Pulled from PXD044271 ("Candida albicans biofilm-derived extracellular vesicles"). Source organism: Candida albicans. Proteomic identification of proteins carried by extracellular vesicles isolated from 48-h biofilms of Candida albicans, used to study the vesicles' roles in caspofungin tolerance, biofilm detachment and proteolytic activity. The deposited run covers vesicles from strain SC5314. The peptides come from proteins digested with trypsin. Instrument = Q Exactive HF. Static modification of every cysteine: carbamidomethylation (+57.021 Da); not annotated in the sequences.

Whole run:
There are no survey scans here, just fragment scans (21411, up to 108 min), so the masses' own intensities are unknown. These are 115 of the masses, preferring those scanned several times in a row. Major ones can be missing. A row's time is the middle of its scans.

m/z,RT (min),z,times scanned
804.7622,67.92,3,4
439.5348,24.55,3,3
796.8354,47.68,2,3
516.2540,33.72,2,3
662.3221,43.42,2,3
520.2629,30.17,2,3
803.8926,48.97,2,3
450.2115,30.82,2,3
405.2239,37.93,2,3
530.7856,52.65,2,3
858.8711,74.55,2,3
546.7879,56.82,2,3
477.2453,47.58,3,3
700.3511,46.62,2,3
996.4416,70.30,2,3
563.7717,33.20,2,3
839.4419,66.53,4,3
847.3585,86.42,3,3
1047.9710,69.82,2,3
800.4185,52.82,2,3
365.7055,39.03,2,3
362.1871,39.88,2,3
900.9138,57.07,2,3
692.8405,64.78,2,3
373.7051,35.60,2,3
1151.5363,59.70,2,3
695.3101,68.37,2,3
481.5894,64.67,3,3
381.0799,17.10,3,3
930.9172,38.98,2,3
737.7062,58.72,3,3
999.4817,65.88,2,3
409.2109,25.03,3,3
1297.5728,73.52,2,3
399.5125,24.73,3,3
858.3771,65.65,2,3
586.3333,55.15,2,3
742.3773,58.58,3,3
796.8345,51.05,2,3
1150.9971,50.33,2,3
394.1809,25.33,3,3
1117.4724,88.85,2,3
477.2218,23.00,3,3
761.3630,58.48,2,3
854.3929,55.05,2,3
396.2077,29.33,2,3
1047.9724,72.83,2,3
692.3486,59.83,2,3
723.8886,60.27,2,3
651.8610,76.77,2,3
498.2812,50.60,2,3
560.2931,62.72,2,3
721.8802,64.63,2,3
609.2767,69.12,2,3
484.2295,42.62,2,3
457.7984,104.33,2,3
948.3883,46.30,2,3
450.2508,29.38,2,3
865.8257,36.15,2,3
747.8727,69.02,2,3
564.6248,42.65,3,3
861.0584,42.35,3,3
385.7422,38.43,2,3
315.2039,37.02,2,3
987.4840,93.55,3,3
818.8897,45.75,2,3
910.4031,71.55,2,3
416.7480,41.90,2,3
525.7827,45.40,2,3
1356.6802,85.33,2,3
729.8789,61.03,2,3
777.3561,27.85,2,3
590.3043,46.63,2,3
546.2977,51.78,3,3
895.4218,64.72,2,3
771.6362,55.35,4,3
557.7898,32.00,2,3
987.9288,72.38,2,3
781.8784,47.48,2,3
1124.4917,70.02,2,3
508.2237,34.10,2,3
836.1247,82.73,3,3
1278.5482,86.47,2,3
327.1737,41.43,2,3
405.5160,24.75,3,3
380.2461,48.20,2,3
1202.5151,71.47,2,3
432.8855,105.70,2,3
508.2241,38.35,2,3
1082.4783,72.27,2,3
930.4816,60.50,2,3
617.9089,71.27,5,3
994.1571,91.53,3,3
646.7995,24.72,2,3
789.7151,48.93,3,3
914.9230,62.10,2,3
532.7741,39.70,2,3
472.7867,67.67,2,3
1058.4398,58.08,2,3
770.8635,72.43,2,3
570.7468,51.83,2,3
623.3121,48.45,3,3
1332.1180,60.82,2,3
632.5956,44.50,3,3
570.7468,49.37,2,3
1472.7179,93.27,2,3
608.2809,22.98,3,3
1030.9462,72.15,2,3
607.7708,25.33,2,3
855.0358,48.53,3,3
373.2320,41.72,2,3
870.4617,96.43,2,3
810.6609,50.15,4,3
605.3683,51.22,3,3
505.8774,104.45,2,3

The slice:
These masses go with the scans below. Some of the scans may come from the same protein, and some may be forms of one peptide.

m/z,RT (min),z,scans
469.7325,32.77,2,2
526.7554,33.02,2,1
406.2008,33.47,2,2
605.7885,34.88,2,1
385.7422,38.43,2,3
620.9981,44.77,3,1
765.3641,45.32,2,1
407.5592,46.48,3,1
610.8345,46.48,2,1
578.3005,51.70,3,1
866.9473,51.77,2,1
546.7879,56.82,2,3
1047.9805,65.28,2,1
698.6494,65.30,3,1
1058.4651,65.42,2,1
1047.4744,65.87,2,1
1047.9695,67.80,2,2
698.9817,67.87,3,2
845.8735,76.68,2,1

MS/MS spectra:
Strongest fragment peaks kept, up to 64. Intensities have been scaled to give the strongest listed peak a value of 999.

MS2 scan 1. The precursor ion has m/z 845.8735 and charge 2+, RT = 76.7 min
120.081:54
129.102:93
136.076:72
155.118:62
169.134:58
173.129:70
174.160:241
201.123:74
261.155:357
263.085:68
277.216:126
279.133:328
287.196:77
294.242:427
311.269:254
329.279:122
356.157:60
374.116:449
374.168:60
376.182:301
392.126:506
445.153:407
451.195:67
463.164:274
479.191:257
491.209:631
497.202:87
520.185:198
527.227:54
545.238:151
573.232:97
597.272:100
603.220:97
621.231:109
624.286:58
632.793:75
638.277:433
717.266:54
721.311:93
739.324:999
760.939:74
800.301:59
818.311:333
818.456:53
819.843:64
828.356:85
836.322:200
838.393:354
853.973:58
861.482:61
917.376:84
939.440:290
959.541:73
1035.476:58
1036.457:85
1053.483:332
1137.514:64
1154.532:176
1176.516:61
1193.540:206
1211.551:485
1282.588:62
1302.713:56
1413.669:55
Assignments:
y3 261.155
y4 376.182
y5 491.209
y6 638.277
y7 739.324
y8 838.393
y9 939.440
y11 1154.532
y12 1211.551
y13 1282.588
y1-H2O 129.102
y7-H2O 721.311
y11-NH3 1137.514
y12-H2O 1193.540
y12-H2O²⁺ 597.272
y13-H2O²⁺ 632.793
b8-NH3 836.322
internal TV-CO 173.129
internal TV 201.123
internal GTNT 374.168
imm(F) 120.081
Proposed sequence: CFTAGTNTVTFN(+0.98)DGGK
Estimated confidence: secure
Not ruled out: none
Protein: Agglutinin-like protein 3 (ALS3, Q59L12)

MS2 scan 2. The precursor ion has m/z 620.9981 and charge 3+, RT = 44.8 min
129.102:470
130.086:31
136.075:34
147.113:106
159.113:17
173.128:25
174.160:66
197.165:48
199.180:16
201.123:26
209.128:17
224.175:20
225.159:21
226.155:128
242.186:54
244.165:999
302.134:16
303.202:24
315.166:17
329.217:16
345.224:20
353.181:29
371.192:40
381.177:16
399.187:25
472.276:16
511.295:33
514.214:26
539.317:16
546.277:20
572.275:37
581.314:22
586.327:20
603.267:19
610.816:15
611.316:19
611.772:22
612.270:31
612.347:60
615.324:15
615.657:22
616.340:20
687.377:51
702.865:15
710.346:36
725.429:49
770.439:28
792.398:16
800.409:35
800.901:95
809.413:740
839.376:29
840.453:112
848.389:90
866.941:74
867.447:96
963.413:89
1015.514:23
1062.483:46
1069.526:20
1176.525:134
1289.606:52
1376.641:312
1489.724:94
Assignments:
y1 147.113
y2 244.165
y9²⁺ 546.277
y12²⁺ 710.346
y15²⁺ 866.941
b2 242.186
b3 329.217
b7 770.439
b14²⁺ 809.413
y1-H2O 129.102
y1-NH3 130.086
y2-H2O 226.155
b2-H2O 224.175
b2-NH3 225.159
b5-NH3 539.317
b14-H2O²⁺ 800.409
b14-NH3²⁺ 800.901
p-NH3³⁺ 615.324
internal IS-CO 173.128
internal IS 201.123
internal SIN 315.166
p-NH3³⁺ M+1 615.657
y15²⁺ M+1 867.447
Proposed sequence: KISINVDFERSNVDPK
Estimated confidence: probable
Not ruled out: none
Protein: Agglutinin-like protein 3 (ALS3, Q59L12)

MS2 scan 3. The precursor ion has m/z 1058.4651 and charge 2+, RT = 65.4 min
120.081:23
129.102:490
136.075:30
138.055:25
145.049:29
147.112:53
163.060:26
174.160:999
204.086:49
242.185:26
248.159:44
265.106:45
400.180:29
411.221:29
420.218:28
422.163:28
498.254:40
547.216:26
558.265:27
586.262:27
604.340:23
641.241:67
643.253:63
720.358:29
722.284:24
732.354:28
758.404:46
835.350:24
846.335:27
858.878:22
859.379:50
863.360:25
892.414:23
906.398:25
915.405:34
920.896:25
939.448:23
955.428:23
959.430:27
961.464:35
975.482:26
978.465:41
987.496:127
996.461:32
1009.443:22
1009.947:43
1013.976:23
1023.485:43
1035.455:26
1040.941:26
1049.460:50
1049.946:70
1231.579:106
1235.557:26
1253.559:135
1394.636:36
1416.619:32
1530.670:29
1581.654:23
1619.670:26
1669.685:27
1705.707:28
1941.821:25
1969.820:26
Assignments:
y1 147.112
y2 248.159
y3 411.221
y4 498.254
y6 732.354
y11 1253.559
y12 1416.619
y13 1530.670
y14²⁺ 858.878
b4 400.180
b5 586.262
b7 863.360
b15 1705.707
b17 1969.820
y1-H2O 129.102
y11-H2O 1235.557
b7-NH3 846.335
a5 558.265
a17 1941.821
p-H2O²⁺ 1049.460
p-NH3²⁺ 1049.946
imm(F) 120.081
imm(Y) 136.075
Proposed sequence: GLNDWNYPVSSESFSYTK plus a sodium ion in place of a proton (+21.982 Da), site not determined
Estimated confidence: probable
Not ruled out: none
Protein: Agglutinin-like protein 3 (ALS3, Q59L12) (or a close relative)

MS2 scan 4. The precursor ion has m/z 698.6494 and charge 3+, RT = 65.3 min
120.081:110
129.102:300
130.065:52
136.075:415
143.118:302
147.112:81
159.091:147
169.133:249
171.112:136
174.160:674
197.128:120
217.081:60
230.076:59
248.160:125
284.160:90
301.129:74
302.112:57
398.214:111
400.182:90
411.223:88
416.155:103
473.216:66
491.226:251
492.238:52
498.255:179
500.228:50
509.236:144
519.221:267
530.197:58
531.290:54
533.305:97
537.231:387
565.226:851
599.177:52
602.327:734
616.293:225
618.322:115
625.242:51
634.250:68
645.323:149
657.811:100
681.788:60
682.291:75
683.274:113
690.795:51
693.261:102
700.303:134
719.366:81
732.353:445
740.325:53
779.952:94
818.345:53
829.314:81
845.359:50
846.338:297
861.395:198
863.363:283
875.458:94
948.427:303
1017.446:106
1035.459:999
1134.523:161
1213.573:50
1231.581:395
Against scan 3, the neutral mass is about 21.99 Da lighter. Shared peaks include that scan's b4, b7, y1, y2, y3, y4 and y6. Shifted by that mass: scan 3's y11 to 1231.581.
Assignments:
y1 147.112
y2 248.160
y3 411.223
y4 498.255
y5 645.323
y6 732.353
y7 861.395
y8 948.427
y9 1035.459
y10 1134.523
y11 1231.581
y11²⁺ 616.293
b2 171.112
b4 400.182
b6 700.303
b7 863.363
y1-H2O 129.102
y9-H2O 1017.446
y11-H2O 1213.573
b6-H2O 682.291
b6-NH3 683.274
b7-H2O 845.359
b7-NH3 846.338
a2 143.118
internal PV-CO 169.133
internal PV 197.128
internal SE 217.081
internal ND 230.076
internal PVS 284.160
internal WN 301.129
internal DW 302.112
internal NDW 416.155
internal NDWN 530.197
imm(F) 120.081
imm(Y) 136.075
imm(W) 159.091
Proposed sequence: GLNDWNYPVSSESFSYTK
Estimated confidence: probable
Not ruled out: none
Protein: Agglutinin-like protein 3 (ALS3, Q59L12) (or a close relative)

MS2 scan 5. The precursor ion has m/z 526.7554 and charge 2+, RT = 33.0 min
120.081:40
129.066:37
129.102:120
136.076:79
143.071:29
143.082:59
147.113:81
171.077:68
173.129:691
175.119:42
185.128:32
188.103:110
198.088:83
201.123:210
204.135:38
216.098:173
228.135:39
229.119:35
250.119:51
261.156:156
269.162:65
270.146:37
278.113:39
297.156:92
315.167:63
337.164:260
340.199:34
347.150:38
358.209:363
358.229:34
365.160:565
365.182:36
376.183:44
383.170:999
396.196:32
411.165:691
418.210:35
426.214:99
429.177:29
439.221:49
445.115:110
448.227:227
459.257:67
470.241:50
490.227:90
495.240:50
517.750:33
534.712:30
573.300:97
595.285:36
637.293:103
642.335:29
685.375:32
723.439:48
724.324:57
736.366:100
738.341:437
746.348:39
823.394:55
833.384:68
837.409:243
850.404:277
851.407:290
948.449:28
Assignments:
y1 147.113
y2 204.135
y3 261.156
y4 376.183
y5 490.227
y6 637.293
y7 738.341
y8 837.409
b2 216.098
b3 315.167
y1-H2O 129.102
b2-H2O 198.088
b3-H2O 297.156
a2 188.103
p-H2O²⁺ 517.750
imm(F) 120.081
Proposed sequence: NTVTFNDGGK
Estimated confidence: secure
Not ruled out: none
Protein: Agglutinin-like protein 3 (ALS3, Q59L12)

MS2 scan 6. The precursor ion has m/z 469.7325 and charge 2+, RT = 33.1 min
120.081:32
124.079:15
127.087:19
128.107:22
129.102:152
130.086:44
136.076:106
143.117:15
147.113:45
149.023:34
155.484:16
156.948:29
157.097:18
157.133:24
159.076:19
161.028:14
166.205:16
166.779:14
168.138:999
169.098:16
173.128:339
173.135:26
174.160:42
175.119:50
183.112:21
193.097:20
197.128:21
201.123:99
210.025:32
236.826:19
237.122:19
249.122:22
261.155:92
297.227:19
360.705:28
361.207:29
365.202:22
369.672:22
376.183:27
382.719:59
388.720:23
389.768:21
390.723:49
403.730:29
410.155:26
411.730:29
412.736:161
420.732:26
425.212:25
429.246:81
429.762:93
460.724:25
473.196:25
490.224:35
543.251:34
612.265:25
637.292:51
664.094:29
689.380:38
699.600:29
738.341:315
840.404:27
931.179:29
Relative to scan 5, this peptide measures about 114.05 Da lighter. Recurring here: scan 5's y1, y3, y4, y5, y6 and y7. Shifted by that mass: that scan's b3 to 201.123 (b2 here).
Assignments:
y1 147.113
y3 261.155
y4 376.183
y5 490.224
y6 637.292
y7 738.341
y7²⁺ 369.672
b2 201.123
y1-H2O 129.102
y1-NH3 130.086
y5-NH3 473.196
b2-H2O 183.112
a2 173.128
p-H2O²⁺ 460.724
imm(F) 120.081
Proposed sequence: TVTFNDGGK
Estimated confidence: secure
Not ruled out: none
Protein: Agglutinin-like protein 3 (ALS3, Q59L12)

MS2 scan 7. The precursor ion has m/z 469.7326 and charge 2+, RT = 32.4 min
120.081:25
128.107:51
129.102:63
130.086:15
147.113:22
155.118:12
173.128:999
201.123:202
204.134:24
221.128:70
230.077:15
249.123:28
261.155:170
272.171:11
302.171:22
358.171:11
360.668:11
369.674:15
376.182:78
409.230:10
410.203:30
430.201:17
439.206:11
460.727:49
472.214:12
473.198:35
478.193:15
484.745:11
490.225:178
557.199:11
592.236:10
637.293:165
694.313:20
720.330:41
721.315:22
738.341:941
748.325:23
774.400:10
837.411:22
The same precursor as scan 6. The peaks in common include that scan's b2, y1, y3, y4, y5, y6, y7 and y7²⁺.
Assignments:
y1 147.113
y2 204.134
y3 261.155
y4 376.182
y5 490.225
y6 637.293
y7 738.341
y7²⁺ 369.674
y8 837.411
b2 201.123
b3 302.171
y1-H2O 129.102
y1-NH3 130.086
y4-H2O 358.171
y5-H2O 472.214
y5-NH3 473.198
y7-H2O 720.330
y7-NH3 721.315
y7-H2O²⁺ 360.668
y8-H2O²⁺ 410.203
a2 173.128
p-H2O²⁺ 460.727
internal TF-CO 221.128
internal ND 230.077
internal TF 249.123
internal TFND 478.193
imm(F) 120.081
Proposed sequence: TVTFNDGGK
Estimated confidence: secure
Not ruled out: none
Protein: Agglutinin-like protein 3 (ALS3, Q59L12)

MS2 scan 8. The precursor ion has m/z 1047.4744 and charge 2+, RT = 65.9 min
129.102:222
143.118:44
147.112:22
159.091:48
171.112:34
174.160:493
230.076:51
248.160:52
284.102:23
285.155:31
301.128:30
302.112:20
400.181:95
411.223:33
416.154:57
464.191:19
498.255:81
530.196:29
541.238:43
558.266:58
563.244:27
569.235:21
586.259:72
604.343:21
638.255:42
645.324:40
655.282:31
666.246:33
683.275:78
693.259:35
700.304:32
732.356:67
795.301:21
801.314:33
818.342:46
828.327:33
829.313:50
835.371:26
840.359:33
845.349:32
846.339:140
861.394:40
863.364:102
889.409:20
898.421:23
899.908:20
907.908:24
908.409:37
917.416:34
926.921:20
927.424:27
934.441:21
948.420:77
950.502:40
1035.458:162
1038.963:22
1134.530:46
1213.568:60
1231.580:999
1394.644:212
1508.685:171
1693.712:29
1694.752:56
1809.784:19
Same neutral mass as scan 4, in a different charge state. The peaks in common include scan 4's y4, y5, y6, y7, y8, y9, y10 and y11.
Assignments:
y1 147.112
y2 248.160
y3 411.223
y4 498.255
y5 645.324
y6 732.356
y7 861.394
y8 948.420
y9 1035.458
y10 1134.530
y11 1231.580
y12 1394.644
y13 1508.685
y14 1694.752
y15 1809.784
b2 171.112
b3 285.155
b4 400.181
b5 586.259
b6 700.304
b7 863.364
y1-H2O 129.102
y11-H2O 1213.568
b5-NH3 569.235
b6-NH3 683.275
b7-H2O 845.349
b7-NH3 846.339
a2 143.118
a5 558.266
a7 835.371
p-NH3²⁺ 1038.963
internal ND 230.076
internal WN 301.128
internal DW 302.112
internal NDW 416.154
internal WNY 464.191
internal NDWN 530.196
imm(W) 159.091
Proposed sequence: GLNDWNYPVSSESFSYTK
Estimated confidence: secure
Not ruled out: none
Protein: Agglutinin-like protein 3 (ALS3, Q59L12) (or a close relative)

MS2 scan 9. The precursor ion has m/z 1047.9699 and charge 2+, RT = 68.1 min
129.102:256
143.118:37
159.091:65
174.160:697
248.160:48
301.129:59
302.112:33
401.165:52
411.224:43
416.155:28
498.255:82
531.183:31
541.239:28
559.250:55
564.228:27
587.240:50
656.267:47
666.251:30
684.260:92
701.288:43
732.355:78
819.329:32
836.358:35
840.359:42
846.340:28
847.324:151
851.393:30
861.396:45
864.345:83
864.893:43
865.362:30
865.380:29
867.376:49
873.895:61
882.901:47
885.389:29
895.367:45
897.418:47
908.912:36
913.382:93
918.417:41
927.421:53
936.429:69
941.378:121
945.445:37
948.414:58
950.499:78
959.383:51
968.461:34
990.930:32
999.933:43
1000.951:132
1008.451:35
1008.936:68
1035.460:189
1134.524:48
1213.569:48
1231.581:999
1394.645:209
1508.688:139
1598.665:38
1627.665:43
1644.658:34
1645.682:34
Compared with scan 8, the neutral mass is about 0.99 Da heavier. The peaks in common include scan 8's y4, y6, y7, y9, y10, y11, y12 and y13. Moved by the same mass: scan 8's b4 to 401.165, b5 to 587.240, b6 to 701.288, b7 to 864.345.
Assignments:
y2 248.160
y3 411.224
y4 498.255
y6 732.355
y7 861.396
y9 1035.460
y10 1134.524
y11 1231.581
y12 1394.645
y13 1508.688
b4 401.165
b5 587.240
b6 701.288
b7 864.345
y1-H2O 129.102
y10-NH3²⁺ 559.250
y11-H2O 1213.569
b6-NH3 684.260
b7-H2O 846.340
b7-NH3 847.324
a2 143.118
a7 836.358
internal WN 301.129
internal DW 302.112
internal DWN 416.155
internal N(+0.98)DWN 531.183
imm(W) 159.091
Proposed sequence: GLN(+0.98)DWNYPVSSESFSYTK
Estimated confidence: probable
Not ruled out: none
Protein: Agglutinin-like protein 3 (ALS3, Q59L12) (or a close relative)

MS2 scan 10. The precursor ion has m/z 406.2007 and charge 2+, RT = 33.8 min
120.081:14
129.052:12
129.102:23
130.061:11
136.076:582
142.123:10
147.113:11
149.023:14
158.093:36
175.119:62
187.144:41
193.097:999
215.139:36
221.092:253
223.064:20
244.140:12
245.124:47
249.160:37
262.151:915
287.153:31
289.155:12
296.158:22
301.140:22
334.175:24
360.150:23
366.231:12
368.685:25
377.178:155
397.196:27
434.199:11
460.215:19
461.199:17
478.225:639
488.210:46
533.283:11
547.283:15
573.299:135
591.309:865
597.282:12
Assignments:
y1 175.119
y2 262.151
y3 377.178
y4 478.225
y5 591.309
y5²⁺ 296.158
b2 221.092
b3 334.175
y1-NH3 158.093
y2-H2O 244.140
y2-NH3 245.124
y3-NH3 360.150
y4-H2O 460.215
y4-NH3 461.199
y5-H2O 573.299
y5-H2O²⁺ 287.153
y6-H2O²⁺ 368.685
a2 193.097
p-H2O²⁺ 397.196
internal LT-CO 187.144
internal LT 215.139
imm(Y) 136.076
Proposed sequence: GYLTDSR
Estimated confidence: secure
Not ruled out: none
Protein: Agglutinin-like protein 3 (ALS3, Q59L12)

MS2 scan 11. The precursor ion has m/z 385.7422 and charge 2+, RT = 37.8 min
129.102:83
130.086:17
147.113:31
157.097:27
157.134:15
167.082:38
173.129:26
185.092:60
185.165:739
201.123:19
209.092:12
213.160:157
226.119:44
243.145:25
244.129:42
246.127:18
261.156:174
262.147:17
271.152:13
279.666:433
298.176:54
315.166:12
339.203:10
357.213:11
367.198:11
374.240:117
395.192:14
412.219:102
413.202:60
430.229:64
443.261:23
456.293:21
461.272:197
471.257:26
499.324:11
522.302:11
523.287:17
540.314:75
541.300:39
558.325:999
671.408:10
Assignments:
y1 147.113
y2 261.156
y3 374.240
y4 461.272
y5 558.325
y5²⁺ 279.666
y6 671.408
b2 213.160
y1-H2O 129.102
y1-NH3 130.086
y2-H2O 243.145
y2-NH3 244.129
y3-NH3 357.213
y4-H2O 443.261
y5-H2O 540.314
y5-NH3 541.300
y5-NH3²⁺ 271.152
a2 185.165
internal PS-CO 157.097
internal PS-H2O 167.082
internal SL-CO 173.129
internal PS 185.092
internal SL 201.123
internal IPS 298.176
internal SLN 315.166
internal PSLN 412.219
Proposed sequence: VIPSLNK
Estimated confidence: secure
Not ruled out: none
Protein: Agglutinin-like protein 3 (ALS3, Q59L12)

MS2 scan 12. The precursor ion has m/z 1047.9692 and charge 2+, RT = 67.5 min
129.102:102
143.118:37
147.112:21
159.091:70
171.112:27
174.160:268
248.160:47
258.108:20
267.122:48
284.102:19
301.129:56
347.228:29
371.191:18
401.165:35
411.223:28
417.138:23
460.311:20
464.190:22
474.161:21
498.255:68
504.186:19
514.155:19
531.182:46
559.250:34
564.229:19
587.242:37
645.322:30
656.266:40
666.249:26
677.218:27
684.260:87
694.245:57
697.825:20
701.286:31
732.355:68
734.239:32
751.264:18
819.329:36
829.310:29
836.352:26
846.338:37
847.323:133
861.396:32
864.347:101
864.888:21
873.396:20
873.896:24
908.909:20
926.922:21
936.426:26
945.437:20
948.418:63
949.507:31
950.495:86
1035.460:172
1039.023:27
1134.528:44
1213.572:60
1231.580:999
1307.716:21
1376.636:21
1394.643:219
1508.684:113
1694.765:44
The same precursor as scan 9. Recurring here: scan 9's y4, y6, y7, y9, y10, y11, y12 and y13.
Assignments:
y1 147.112
y2 248.160
y3 411.223
y4 498.255
y5 645.322
y6 732.355
y7 861.396
y9 1035.460
y10 1134.528
y11 1231.580
y12 1394.643
y12²⁺ 697.825
y13 1508.684
y14 1694.765
b2 171.112
b4 401.165
b5 587.242
b6 701.286
b7 864.347
y1-H2O 129.102
y10-NH3²⁺ 559.250
y11-H2O 1213.572
y12-H2O 1376.636
b6-NH3 684.260
b7-H2O 846.338
b7-NH3 847.323
a2 143.118
a7 836.352
internal WN 301.129
internal PVSS 371.191
internal N(+0.98)DW 417.138
internal WNY 464.190
internal N(+0.98)DWN 531.182
imm(W) 159.091
Proposed sequence: GLN(+0.98)DWNYPVSSESFSYTK
Estimated confidence: secure
Not ruled out: none
Protein: Agglutinin-like protein 3 (ALS3, Q59L12) (or a close relative)

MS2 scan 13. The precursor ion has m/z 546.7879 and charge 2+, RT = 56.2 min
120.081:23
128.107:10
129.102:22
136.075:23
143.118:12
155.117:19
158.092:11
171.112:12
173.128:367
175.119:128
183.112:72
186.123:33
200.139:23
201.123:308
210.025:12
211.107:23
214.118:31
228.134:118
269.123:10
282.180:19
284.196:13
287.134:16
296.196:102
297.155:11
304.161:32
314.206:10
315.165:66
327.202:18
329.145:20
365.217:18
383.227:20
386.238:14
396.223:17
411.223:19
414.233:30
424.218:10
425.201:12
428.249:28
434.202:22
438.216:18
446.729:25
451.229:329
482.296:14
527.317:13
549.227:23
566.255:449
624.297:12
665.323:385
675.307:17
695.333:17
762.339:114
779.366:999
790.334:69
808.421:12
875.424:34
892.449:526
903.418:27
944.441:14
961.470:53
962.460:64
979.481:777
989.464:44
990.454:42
Assignments:
y1 175.119
y2 304.161
y3 451.229
y4 566.255
y5 665.323
y6 779.366
y7 892.449
y7²⁺ 446.729
y8 979.481
b2 201.123
b3 314.206
b4 428.249
b5 527.317
y1-NH3 158.092
y2-NH3 287.134
y3-NH3 434.202
y4-NH3 549.227
y6-NH3 762.339
y7-NH3 875.424
y7-NH3²⁺ 438.216
y8-H2O 961.470
y8-NH3 962.460
b2-H2O 183.112
b3-H2O 296.196
b4-NH3 411.223
a2 173.128
internal NV-CO 186.123
internal IN-CO 200.139
internal NV 214.118
internal IN 228.134
internal SIN-H2O 297.155
internal SIN 315.165
internal INV 327.202
internal NVD 329.145
internal SINV 414.233
imm(F) 120.081
Proposed sequence: ISINVDFER
Estimated confidence: secure
Not ruled out: none
Protein: Agglutinin-like protein 3 (ALS3, Q59L12)

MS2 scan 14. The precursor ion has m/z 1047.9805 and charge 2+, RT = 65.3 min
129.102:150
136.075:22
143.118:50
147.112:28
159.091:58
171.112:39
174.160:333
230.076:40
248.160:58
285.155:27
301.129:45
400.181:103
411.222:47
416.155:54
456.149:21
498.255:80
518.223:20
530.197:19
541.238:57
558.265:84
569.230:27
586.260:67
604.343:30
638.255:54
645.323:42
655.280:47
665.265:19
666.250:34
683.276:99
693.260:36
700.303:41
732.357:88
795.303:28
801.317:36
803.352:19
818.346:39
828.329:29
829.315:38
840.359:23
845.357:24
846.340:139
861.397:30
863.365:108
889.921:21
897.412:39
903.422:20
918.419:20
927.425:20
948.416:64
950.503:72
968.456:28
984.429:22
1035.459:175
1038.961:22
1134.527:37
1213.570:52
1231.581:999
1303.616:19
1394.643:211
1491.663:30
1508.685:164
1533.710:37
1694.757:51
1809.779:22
Assignments:
y1 147.112
y2 248.160
y3 411.222
y4 498.255
y5 645.323
y6 732.357
y7 861.397
y9 1035.459
y10 1134.527
y11 1231.581
y12 1394.643
y13 1508.685
y14 1694.757
y15 1809.779
b2 171.112
b3 285.155
b4 400.181
b5 586.260
b6 700.303
b7 863.365
y1-H2O 129.102
y11-H2O 1213.570
y13-NH3 1491.663
b5-NH3 569.230
b6-NH3 683.276
b7-H2O 845.357
b7-NH3 846.340
a2 143.118
a5 558.265
p-NH3²⁺ 1038.961
internal ND 230.076
internal WN 301.129
internal NDW 416.155
internal NDWN 530.197
imm(Y) 136.075
imm(W) 159.091
Proposed sequence: GLNDWNYPVSSESFSYTK selected as M+1
Estimated confidence: secure
Not ruled out: none
Protein: Agglutinin-like protein 3 (ALS3, Q59L12) (or a close relative)

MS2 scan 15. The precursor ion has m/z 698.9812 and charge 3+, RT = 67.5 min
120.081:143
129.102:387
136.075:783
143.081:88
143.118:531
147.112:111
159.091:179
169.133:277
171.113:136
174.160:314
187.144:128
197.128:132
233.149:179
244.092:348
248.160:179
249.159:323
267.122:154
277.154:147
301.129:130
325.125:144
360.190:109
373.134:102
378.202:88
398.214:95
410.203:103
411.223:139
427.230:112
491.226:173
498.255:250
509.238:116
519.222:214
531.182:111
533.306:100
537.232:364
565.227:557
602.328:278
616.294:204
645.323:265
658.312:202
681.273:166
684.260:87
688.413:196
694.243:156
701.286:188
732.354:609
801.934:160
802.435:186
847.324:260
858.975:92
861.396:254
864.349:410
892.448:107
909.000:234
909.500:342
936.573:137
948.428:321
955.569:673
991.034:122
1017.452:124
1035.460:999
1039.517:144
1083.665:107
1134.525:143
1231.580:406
The same neutral mass as scan 12, at another charge and at about the same time. The peaks in common include that scan's y3, y4, y5, y6, y7, y9, y10 and y11.
Assignments:
y1 147.112
y2 248.160
y3 411.223
y4 498.255
y5 645.323
y6 732.354
y7 861.396
y8 948.428
y9 1035.460
y10 1134.525
y11 1231.580
y11²⁺ 616.294
b2 171.113
b6 701.286
b7 864.349
y1-H2O 129.102
y9-H2O 1017.452
b6-NH3 684.260
b7-NH3 847.324
a2 143.118
internal PV-CO 169.133
internal PV 197.128
internal WN 301.129
internal YPV 360.190
internal N(+0.98)DWN 531.182
imm(F) 120.081
imm(Y) 136.075
imm(W) 159.091
Proposed sequence: GLN(+0.98)DWNYPVSSESFSYTK
Estimated confidence: favoured
Not ruled out: GLNDWN(+0.98)YPVSSESFSYTK (outside chance)
The site of the modification is ambiguous.
Protein: Agglutinin-like protein 3 (ALS3, Q59L12) (or a close relative)

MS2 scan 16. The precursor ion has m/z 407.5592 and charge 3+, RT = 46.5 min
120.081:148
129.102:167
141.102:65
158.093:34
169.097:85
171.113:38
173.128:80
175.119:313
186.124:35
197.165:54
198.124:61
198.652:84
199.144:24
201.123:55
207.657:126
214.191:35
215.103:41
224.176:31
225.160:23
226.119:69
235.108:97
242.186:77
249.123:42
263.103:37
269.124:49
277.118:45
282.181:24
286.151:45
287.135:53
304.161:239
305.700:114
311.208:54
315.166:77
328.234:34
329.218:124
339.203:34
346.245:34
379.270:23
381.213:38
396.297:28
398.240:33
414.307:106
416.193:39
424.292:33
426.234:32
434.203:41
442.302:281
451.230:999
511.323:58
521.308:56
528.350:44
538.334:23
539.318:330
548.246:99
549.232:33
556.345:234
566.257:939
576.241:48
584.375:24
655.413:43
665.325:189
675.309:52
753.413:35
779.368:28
Relative to scan 13, the neutral mass is about 128.09 Da heavier. Shared peaks include that scan's y1, y2, y3, y4, y5 and y6. Shifted by that mass: scan 13's b2 to 329.218 (b3 here), b3 to 442.302 (b4 here), b4 to 556.345 (b5 here), b5 to 655.413 (b6 here).
Assignments:
y1 175.119
y2 304.161
y3 451.230
y3²⁺ 226.119
y4 566.257
y5 665.325
y6 779.368
b2 242.186
b3 329.218
b4 442.302
b5 556.345
b6 655.413
y1-NH3 158.093
y2-H2O 286.151
y2-NH3 287.135
y3-NH3 434.203
y4-H2O 548.246
y4-NH3 549.232
b2-H2O 224.176
b2-NH3 225.160
b3-H2O 311.208
b4-H2O 424.292
b5-H2O 538.334
b5-NH3 539.318
b7-NH3 753.413
a2 214.191
a4 414.307
a5 528.350
internal IS-CO 173.128
internal IS 201.123
internal VD 215.103
internal DF-CO 235.108
internal FE-CO 249.123
internal DF 263.103
internal FE 277.118
internal SIN 315.166
imm(F) 120.081
Proposed sequence: KISINVDFER
Estimated confidence: secure
Not ruled out: none
Protein: Agglutinin-like protein 3 (ALS3, Q59L12)

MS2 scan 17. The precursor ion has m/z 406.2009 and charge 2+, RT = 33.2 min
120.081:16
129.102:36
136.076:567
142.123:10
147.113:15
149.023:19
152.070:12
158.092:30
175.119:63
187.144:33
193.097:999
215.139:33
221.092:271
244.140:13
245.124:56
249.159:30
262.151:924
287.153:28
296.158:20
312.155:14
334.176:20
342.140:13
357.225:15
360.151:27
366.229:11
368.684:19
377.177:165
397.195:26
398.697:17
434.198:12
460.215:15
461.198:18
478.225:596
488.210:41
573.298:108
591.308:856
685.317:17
Same precursor as scan 10. Shared peaks include scan 10's b2, b3, y1, y2, y3, y4, y5 and y5²⁺.
Assignments:
y1 175.119
y2 262.151
y3 377.177
y4 478.225
y5 591.308
y5²⁺ 296.158
b2 221.092
b3 334.176
y1-NH3 158.092
y2-H2O 244.140
y2-NH3 245.124
y3-NH3 360.151
y4-H2O 460.215
y4-NH3 461.198
y5-H2O 573.298
y5-H2O²⁺ 287.153
y6-H2O²⁺ 368.684
a2 193.097
p-H2O²⁺ 397.195
internal LT-CO 187.144
internal LT 215.139
imm(Y) 136.076
Proposed sequence: GYLTDSR
Estimated confidence: secure
Not ruled out: none
Protein: Agglutinin-like protein 3 (ALS3, Q59L12)

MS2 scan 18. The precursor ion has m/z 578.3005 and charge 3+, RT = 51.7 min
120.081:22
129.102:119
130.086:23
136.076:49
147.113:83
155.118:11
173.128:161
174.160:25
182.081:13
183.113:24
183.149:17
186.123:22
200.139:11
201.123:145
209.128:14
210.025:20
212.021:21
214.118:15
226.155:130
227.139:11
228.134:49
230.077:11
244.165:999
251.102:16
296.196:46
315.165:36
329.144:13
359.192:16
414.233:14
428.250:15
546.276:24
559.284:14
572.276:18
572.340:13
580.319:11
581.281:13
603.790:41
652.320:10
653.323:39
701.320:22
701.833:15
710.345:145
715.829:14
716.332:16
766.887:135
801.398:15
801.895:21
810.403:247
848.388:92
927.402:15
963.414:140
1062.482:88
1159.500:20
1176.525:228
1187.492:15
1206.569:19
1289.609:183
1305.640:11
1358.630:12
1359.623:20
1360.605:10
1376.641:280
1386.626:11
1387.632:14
Compared with scan 2, the neutral mass is about 128.09 Da lighter. Shared peaks include scan 2's y1, y2, y9²⁺ and y12²⁺. Shifted by that mass: scan 2's b3 to 201.123 (b2 here).
Assignments:
y1 147.113
y2 244.165
y3 359.192
y9²⁺ 546.276
y10 1206.569
y10²⁺ 603.790
y11 1305.640
y11²⁺ 653.323
y12²⁺ 710.345
y13²⁺ 766.887
y14²⁺ 810.403
b2 201.123
b4 428.250
y1-H2O 129.102
y1-NH3 130.086
y2-H2O 226.155
y2-NH3 227.139
y12-NH3²⁺ 701.833
y14-H2O²⁺ 801.398
y14-NH3²⁺ 801.895
b2-H2O 183.113
b3-H2O 296.196
a2 173.128
internal NV-CO 186.123
internal IN-CO 200.139
internal NV 214.118
internal IN 228.134
internal SIN 315.165
internal NVD 329.144
internal SINV 414.233
imm(F) 120.081
Proposed sequence: ISINVDFERSNVDPK
Estimated confidence: secure
Not ruled out: none
Protein: Agglutinin-like protein 3 (ALS3, Q59L12)

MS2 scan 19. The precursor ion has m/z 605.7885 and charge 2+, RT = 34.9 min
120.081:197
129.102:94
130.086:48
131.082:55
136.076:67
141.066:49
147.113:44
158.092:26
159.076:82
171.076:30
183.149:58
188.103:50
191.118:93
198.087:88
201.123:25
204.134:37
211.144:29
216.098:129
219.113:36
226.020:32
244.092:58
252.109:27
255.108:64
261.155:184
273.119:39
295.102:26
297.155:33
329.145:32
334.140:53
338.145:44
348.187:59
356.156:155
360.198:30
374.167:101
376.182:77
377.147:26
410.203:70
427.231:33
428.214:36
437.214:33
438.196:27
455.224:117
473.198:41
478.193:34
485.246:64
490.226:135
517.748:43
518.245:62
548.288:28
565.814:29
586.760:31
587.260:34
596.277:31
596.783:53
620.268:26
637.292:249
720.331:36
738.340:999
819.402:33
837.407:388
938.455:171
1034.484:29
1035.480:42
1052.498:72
Relative to scan 5, this peptide measures about 158.07 Da heavier. Shared peaks include scan 5's y1, y2, y3, y4, y5, y6, y7 and y8. Moved by the same mass: scan 5's b2 to 374.167 (b4 here).
Assignments:
y1 147.113
y2 204.134
y3 261.155
y4 376.182
y5 490.226
y6 637.292
y7 738.340
y8 837.407
y9 938.455
y10 1052.498
b2 159.076
b3 273.119
b4 374.167
y1-H2O 129.102
y1-NH3 130.086
y5-NH3 473.198
y6-NH3 620.268
y7-H2O 720.331
y8-H2O 819.402
y8-H2O²⁺ 410.203
y10-H2O 1034.484
y10-NH3 1035.480
y10-H2O²⁺ 517.748
y10-NH3²⁺ 518.245
b2-H2O 141.066
b3-H2O 255.108
b4-H2O 356.156
b5-H2O 455.224
a2 131.082
p-H2O²⁺ 596.783
internal TN-CO 188.103
internal TN-H2O 198.087
internal TV 201.123
internal TN 216.098
internal FND 377.147
internal TFND 478.193
imm(F) 120.081
Proposed sequence: GTNTVTFNDGGK
Estimated confidence: secure
Not ruled out: none
Protein: Agglutinin-like protein 3 (ALS3, Q59L12)

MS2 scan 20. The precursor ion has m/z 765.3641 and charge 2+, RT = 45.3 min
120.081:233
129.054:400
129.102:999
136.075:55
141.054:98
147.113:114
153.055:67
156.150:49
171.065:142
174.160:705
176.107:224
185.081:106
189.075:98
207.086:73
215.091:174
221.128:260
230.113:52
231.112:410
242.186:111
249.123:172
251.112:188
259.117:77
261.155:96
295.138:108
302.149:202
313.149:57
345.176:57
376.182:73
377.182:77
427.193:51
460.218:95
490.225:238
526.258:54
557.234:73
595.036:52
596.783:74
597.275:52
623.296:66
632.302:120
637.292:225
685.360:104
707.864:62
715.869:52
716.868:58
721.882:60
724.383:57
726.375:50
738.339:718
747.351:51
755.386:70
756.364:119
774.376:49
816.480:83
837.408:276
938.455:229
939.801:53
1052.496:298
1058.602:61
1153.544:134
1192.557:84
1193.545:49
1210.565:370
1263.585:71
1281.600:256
Compared with scan 19, the neutral mass is about 319.15 Da heavier. Shared peaks include that scan's y3, y4, y5, y6, y7, y8, y9 and y10.
Assignments:
y1 147.113
y3 261.155
y4 376.182
y5 490.225
y6 637.292
y7 738.339
y8 837.408
y9 938.455
y10 1052.496
y11 1153.544
y12 1210.565
y13 1281.600
b2 249.123
b4 377.182
y1-H2O 129.102
y12-H2O 1192.557
y12-NH3 1193.545
y12-H2O²⁺ 596.783
y12-NH3²⁺ 597.275
y13-H2O 1263.585
y13-H2O²⁺ 632.302
b2-H2O 231.112
b3-H2O 302.149
b5-H2O 460.218
b8-H2O 774.376
a2 221.128
p-H2O²⁺ 756.364
internal TAG 230.113
imm(F) 120.081
Proposed sequence: FTAGTNTVTFNDGGK
Estimated confidence: secure
Not ruled out: none
Protein: Agglutinin-like protein 3 (ALS3, Q59L12)

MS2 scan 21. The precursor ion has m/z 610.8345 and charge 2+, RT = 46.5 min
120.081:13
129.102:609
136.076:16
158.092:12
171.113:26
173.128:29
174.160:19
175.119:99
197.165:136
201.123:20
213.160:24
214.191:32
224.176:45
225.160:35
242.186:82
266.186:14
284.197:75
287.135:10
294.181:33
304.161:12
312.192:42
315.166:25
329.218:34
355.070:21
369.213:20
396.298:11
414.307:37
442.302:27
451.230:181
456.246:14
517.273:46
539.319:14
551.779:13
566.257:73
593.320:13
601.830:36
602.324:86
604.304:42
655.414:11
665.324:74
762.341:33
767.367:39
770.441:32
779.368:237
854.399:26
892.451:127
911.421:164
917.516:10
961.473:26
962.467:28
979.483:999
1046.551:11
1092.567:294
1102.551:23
Same neutral mass as scan 16, in a different charge state and at about the same time. The peaks in common include scan 16's b4, b6, y1, y2, y3, y4, y5 and y6.
Assignments:
y1 175.119
y2 304.161
y3 451.230
y4 566.257
y5 665.324
y6 779.368
y7 892.451
y8 979.483
y9 1092.567
b2 242.186
b3 329.218
b4 442.302
b6 655.414
b7 770.441
b8 917.516
b9 1046.551
y1-NH3 158.092
y2-NH3 287.135
y6-NH3 762.341
y8-H2O 961.473
b2-H2O 224.176
b2-NH3 225.160
b3-NH3 312.192
b5-NH3 539.319
a2 214.191
a4 414.307
p-H2O²⁺ 601.830
p-NH3²⁺ 602.324
internal IS-CO 173.128
internal IS 201.123
internal SIN 315.166
imm(F) 120.081
Proposed sequence: KISINVDFER
Estimated confidence: secure
Not ruled out: none
Protein: Agglutinin-like protein 3 (ALS3, Q59L12)

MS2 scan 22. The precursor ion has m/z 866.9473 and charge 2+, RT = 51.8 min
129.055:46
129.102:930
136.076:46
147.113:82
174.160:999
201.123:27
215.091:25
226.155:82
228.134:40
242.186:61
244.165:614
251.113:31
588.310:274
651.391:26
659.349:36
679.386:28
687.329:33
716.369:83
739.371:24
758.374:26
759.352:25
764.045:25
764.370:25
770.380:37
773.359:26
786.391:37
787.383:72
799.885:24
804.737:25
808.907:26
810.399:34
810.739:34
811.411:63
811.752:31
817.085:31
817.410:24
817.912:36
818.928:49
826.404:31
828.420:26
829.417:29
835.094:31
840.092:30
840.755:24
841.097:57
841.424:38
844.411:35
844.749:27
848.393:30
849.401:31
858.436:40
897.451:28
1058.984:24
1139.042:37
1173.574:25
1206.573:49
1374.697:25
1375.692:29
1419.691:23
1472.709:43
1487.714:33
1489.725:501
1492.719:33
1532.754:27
The same neutral mass as scan 18, at another charge and at about the same time. Recurring here: scan 18's b2, y1, y2, y10 and y14²⁺.
Assignments:
y1 147.113
y2 244.165
y10 1206.573
y12 1419.691
y14²⁺ 810.399
b2 201.123
b12 1374.697
b13 1489.725
y1-H2O 129.102
y2-H2O 226.155
y13-NH3²⁺ 758.374
b13-NH3 1472.709
p-NH3²⁺ 858.436
b12 M+1 1375.692
Proposed sequence: ISINVDFERSNVDPK
Estimated confidence: secure
Not ruled out: none
Protein: Agglutinin-like protein 3 (ALS3, Q59L12)

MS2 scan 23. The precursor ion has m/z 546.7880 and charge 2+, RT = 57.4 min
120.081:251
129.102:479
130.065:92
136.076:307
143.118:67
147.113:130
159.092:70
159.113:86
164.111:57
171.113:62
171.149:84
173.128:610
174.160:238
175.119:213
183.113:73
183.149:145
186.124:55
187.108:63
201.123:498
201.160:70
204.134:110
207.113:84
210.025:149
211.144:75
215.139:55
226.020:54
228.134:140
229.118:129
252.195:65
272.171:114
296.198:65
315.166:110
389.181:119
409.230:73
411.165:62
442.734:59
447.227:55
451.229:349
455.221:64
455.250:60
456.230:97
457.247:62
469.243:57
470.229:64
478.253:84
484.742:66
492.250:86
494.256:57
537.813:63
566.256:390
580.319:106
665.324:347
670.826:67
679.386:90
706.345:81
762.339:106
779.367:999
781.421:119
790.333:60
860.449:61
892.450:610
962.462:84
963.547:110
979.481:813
The same precursor as scan 13. Shared peaks include scan 13's b2, y1, y3, y4, y5, y6, y7 and y8.
Assignments:
y1 175.119
y3 451.229
y4 566.256
y5 665.324
y6 779.367
y7 892.450
y8 979.481
b2 201.123
y6-NH3 762.339
y8-NH3 962.462
b2-H2O 183.113
b3-H2O 296.198
a2 173.128
internal IN 228.134
internal SIN 315.166
imm(F) 120.081
Proposed sequence: ISINVDFER
Estimated confidence: secure
Not ruled out: none
Protein: Agglutinin-like protein 3 (ALS3, Q59L12)

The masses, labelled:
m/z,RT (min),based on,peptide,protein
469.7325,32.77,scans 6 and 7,TVTFNDGGK,ALS3
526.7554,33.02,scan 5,NTVTFNDGGK,ALS3
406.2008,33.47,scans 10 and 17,GYLTDSR,ALS3
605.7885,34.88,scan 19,GTNTVTFNDGGK,ALS3
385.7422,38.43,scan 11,VIPSLNK,ALS3
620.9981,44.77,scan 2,KISINVDFERSNVDPK,ALS3
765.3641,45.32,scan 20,FTAGTNTVTFNDGGK,ALS3
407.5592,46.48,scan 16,KISINVDFER,ALS3
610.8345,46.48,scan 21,KISINVDFER,ALS3
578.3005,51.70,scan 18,ISINVDFERSNVDPK,ALS3
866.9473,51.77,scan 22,ISINVDFERSNVDPK,ALS3
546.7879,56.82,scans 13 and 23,ISINVDFER,ALS3
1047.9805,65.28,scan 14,GLNDWNYPVSSESFSYTK selected as M+1,ALS3 (or a close relative)
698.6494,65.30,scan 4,GLNDWNYPVSSESFSYTK,ALS3 (or a close relative)
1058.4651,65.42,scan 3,"GLNDWNYPVSSESFSYTK, carrying a sodium ion in place of a proton (+21.982 Da) at an undetermined site",ALS3 (or a close relative)
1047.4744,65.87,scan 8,GLNDWNYPVSSESFSYTK,ALS3 (or a close relative)
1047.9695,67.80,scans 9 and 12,GLN(+0.98)DWNYPVSSESFSYTK,ALS3 (or a close relative)
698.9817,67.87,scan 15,GLN(+0.98)DWNYPVSSESFSYTK (site uncertain),ALS3 (or a close relative)
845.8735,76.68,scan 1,CFTAGTNTVTFN(+0.98)DGGK,ALS3

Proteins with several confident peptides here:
- Scans 1, 2, 3, 4, 5, 6, 7, 8, 9, 10, 11, 12, 13, 14, 15, 16, 17, 18, 19, 20, 21, 22 and 23: 12 peptides of Agglutinin-like protein 3 (ALS3, Q59L12). These scans cover residues 150-195 and 237-254 of its 1155 residues. 1 of the peptides could also come from a close relative.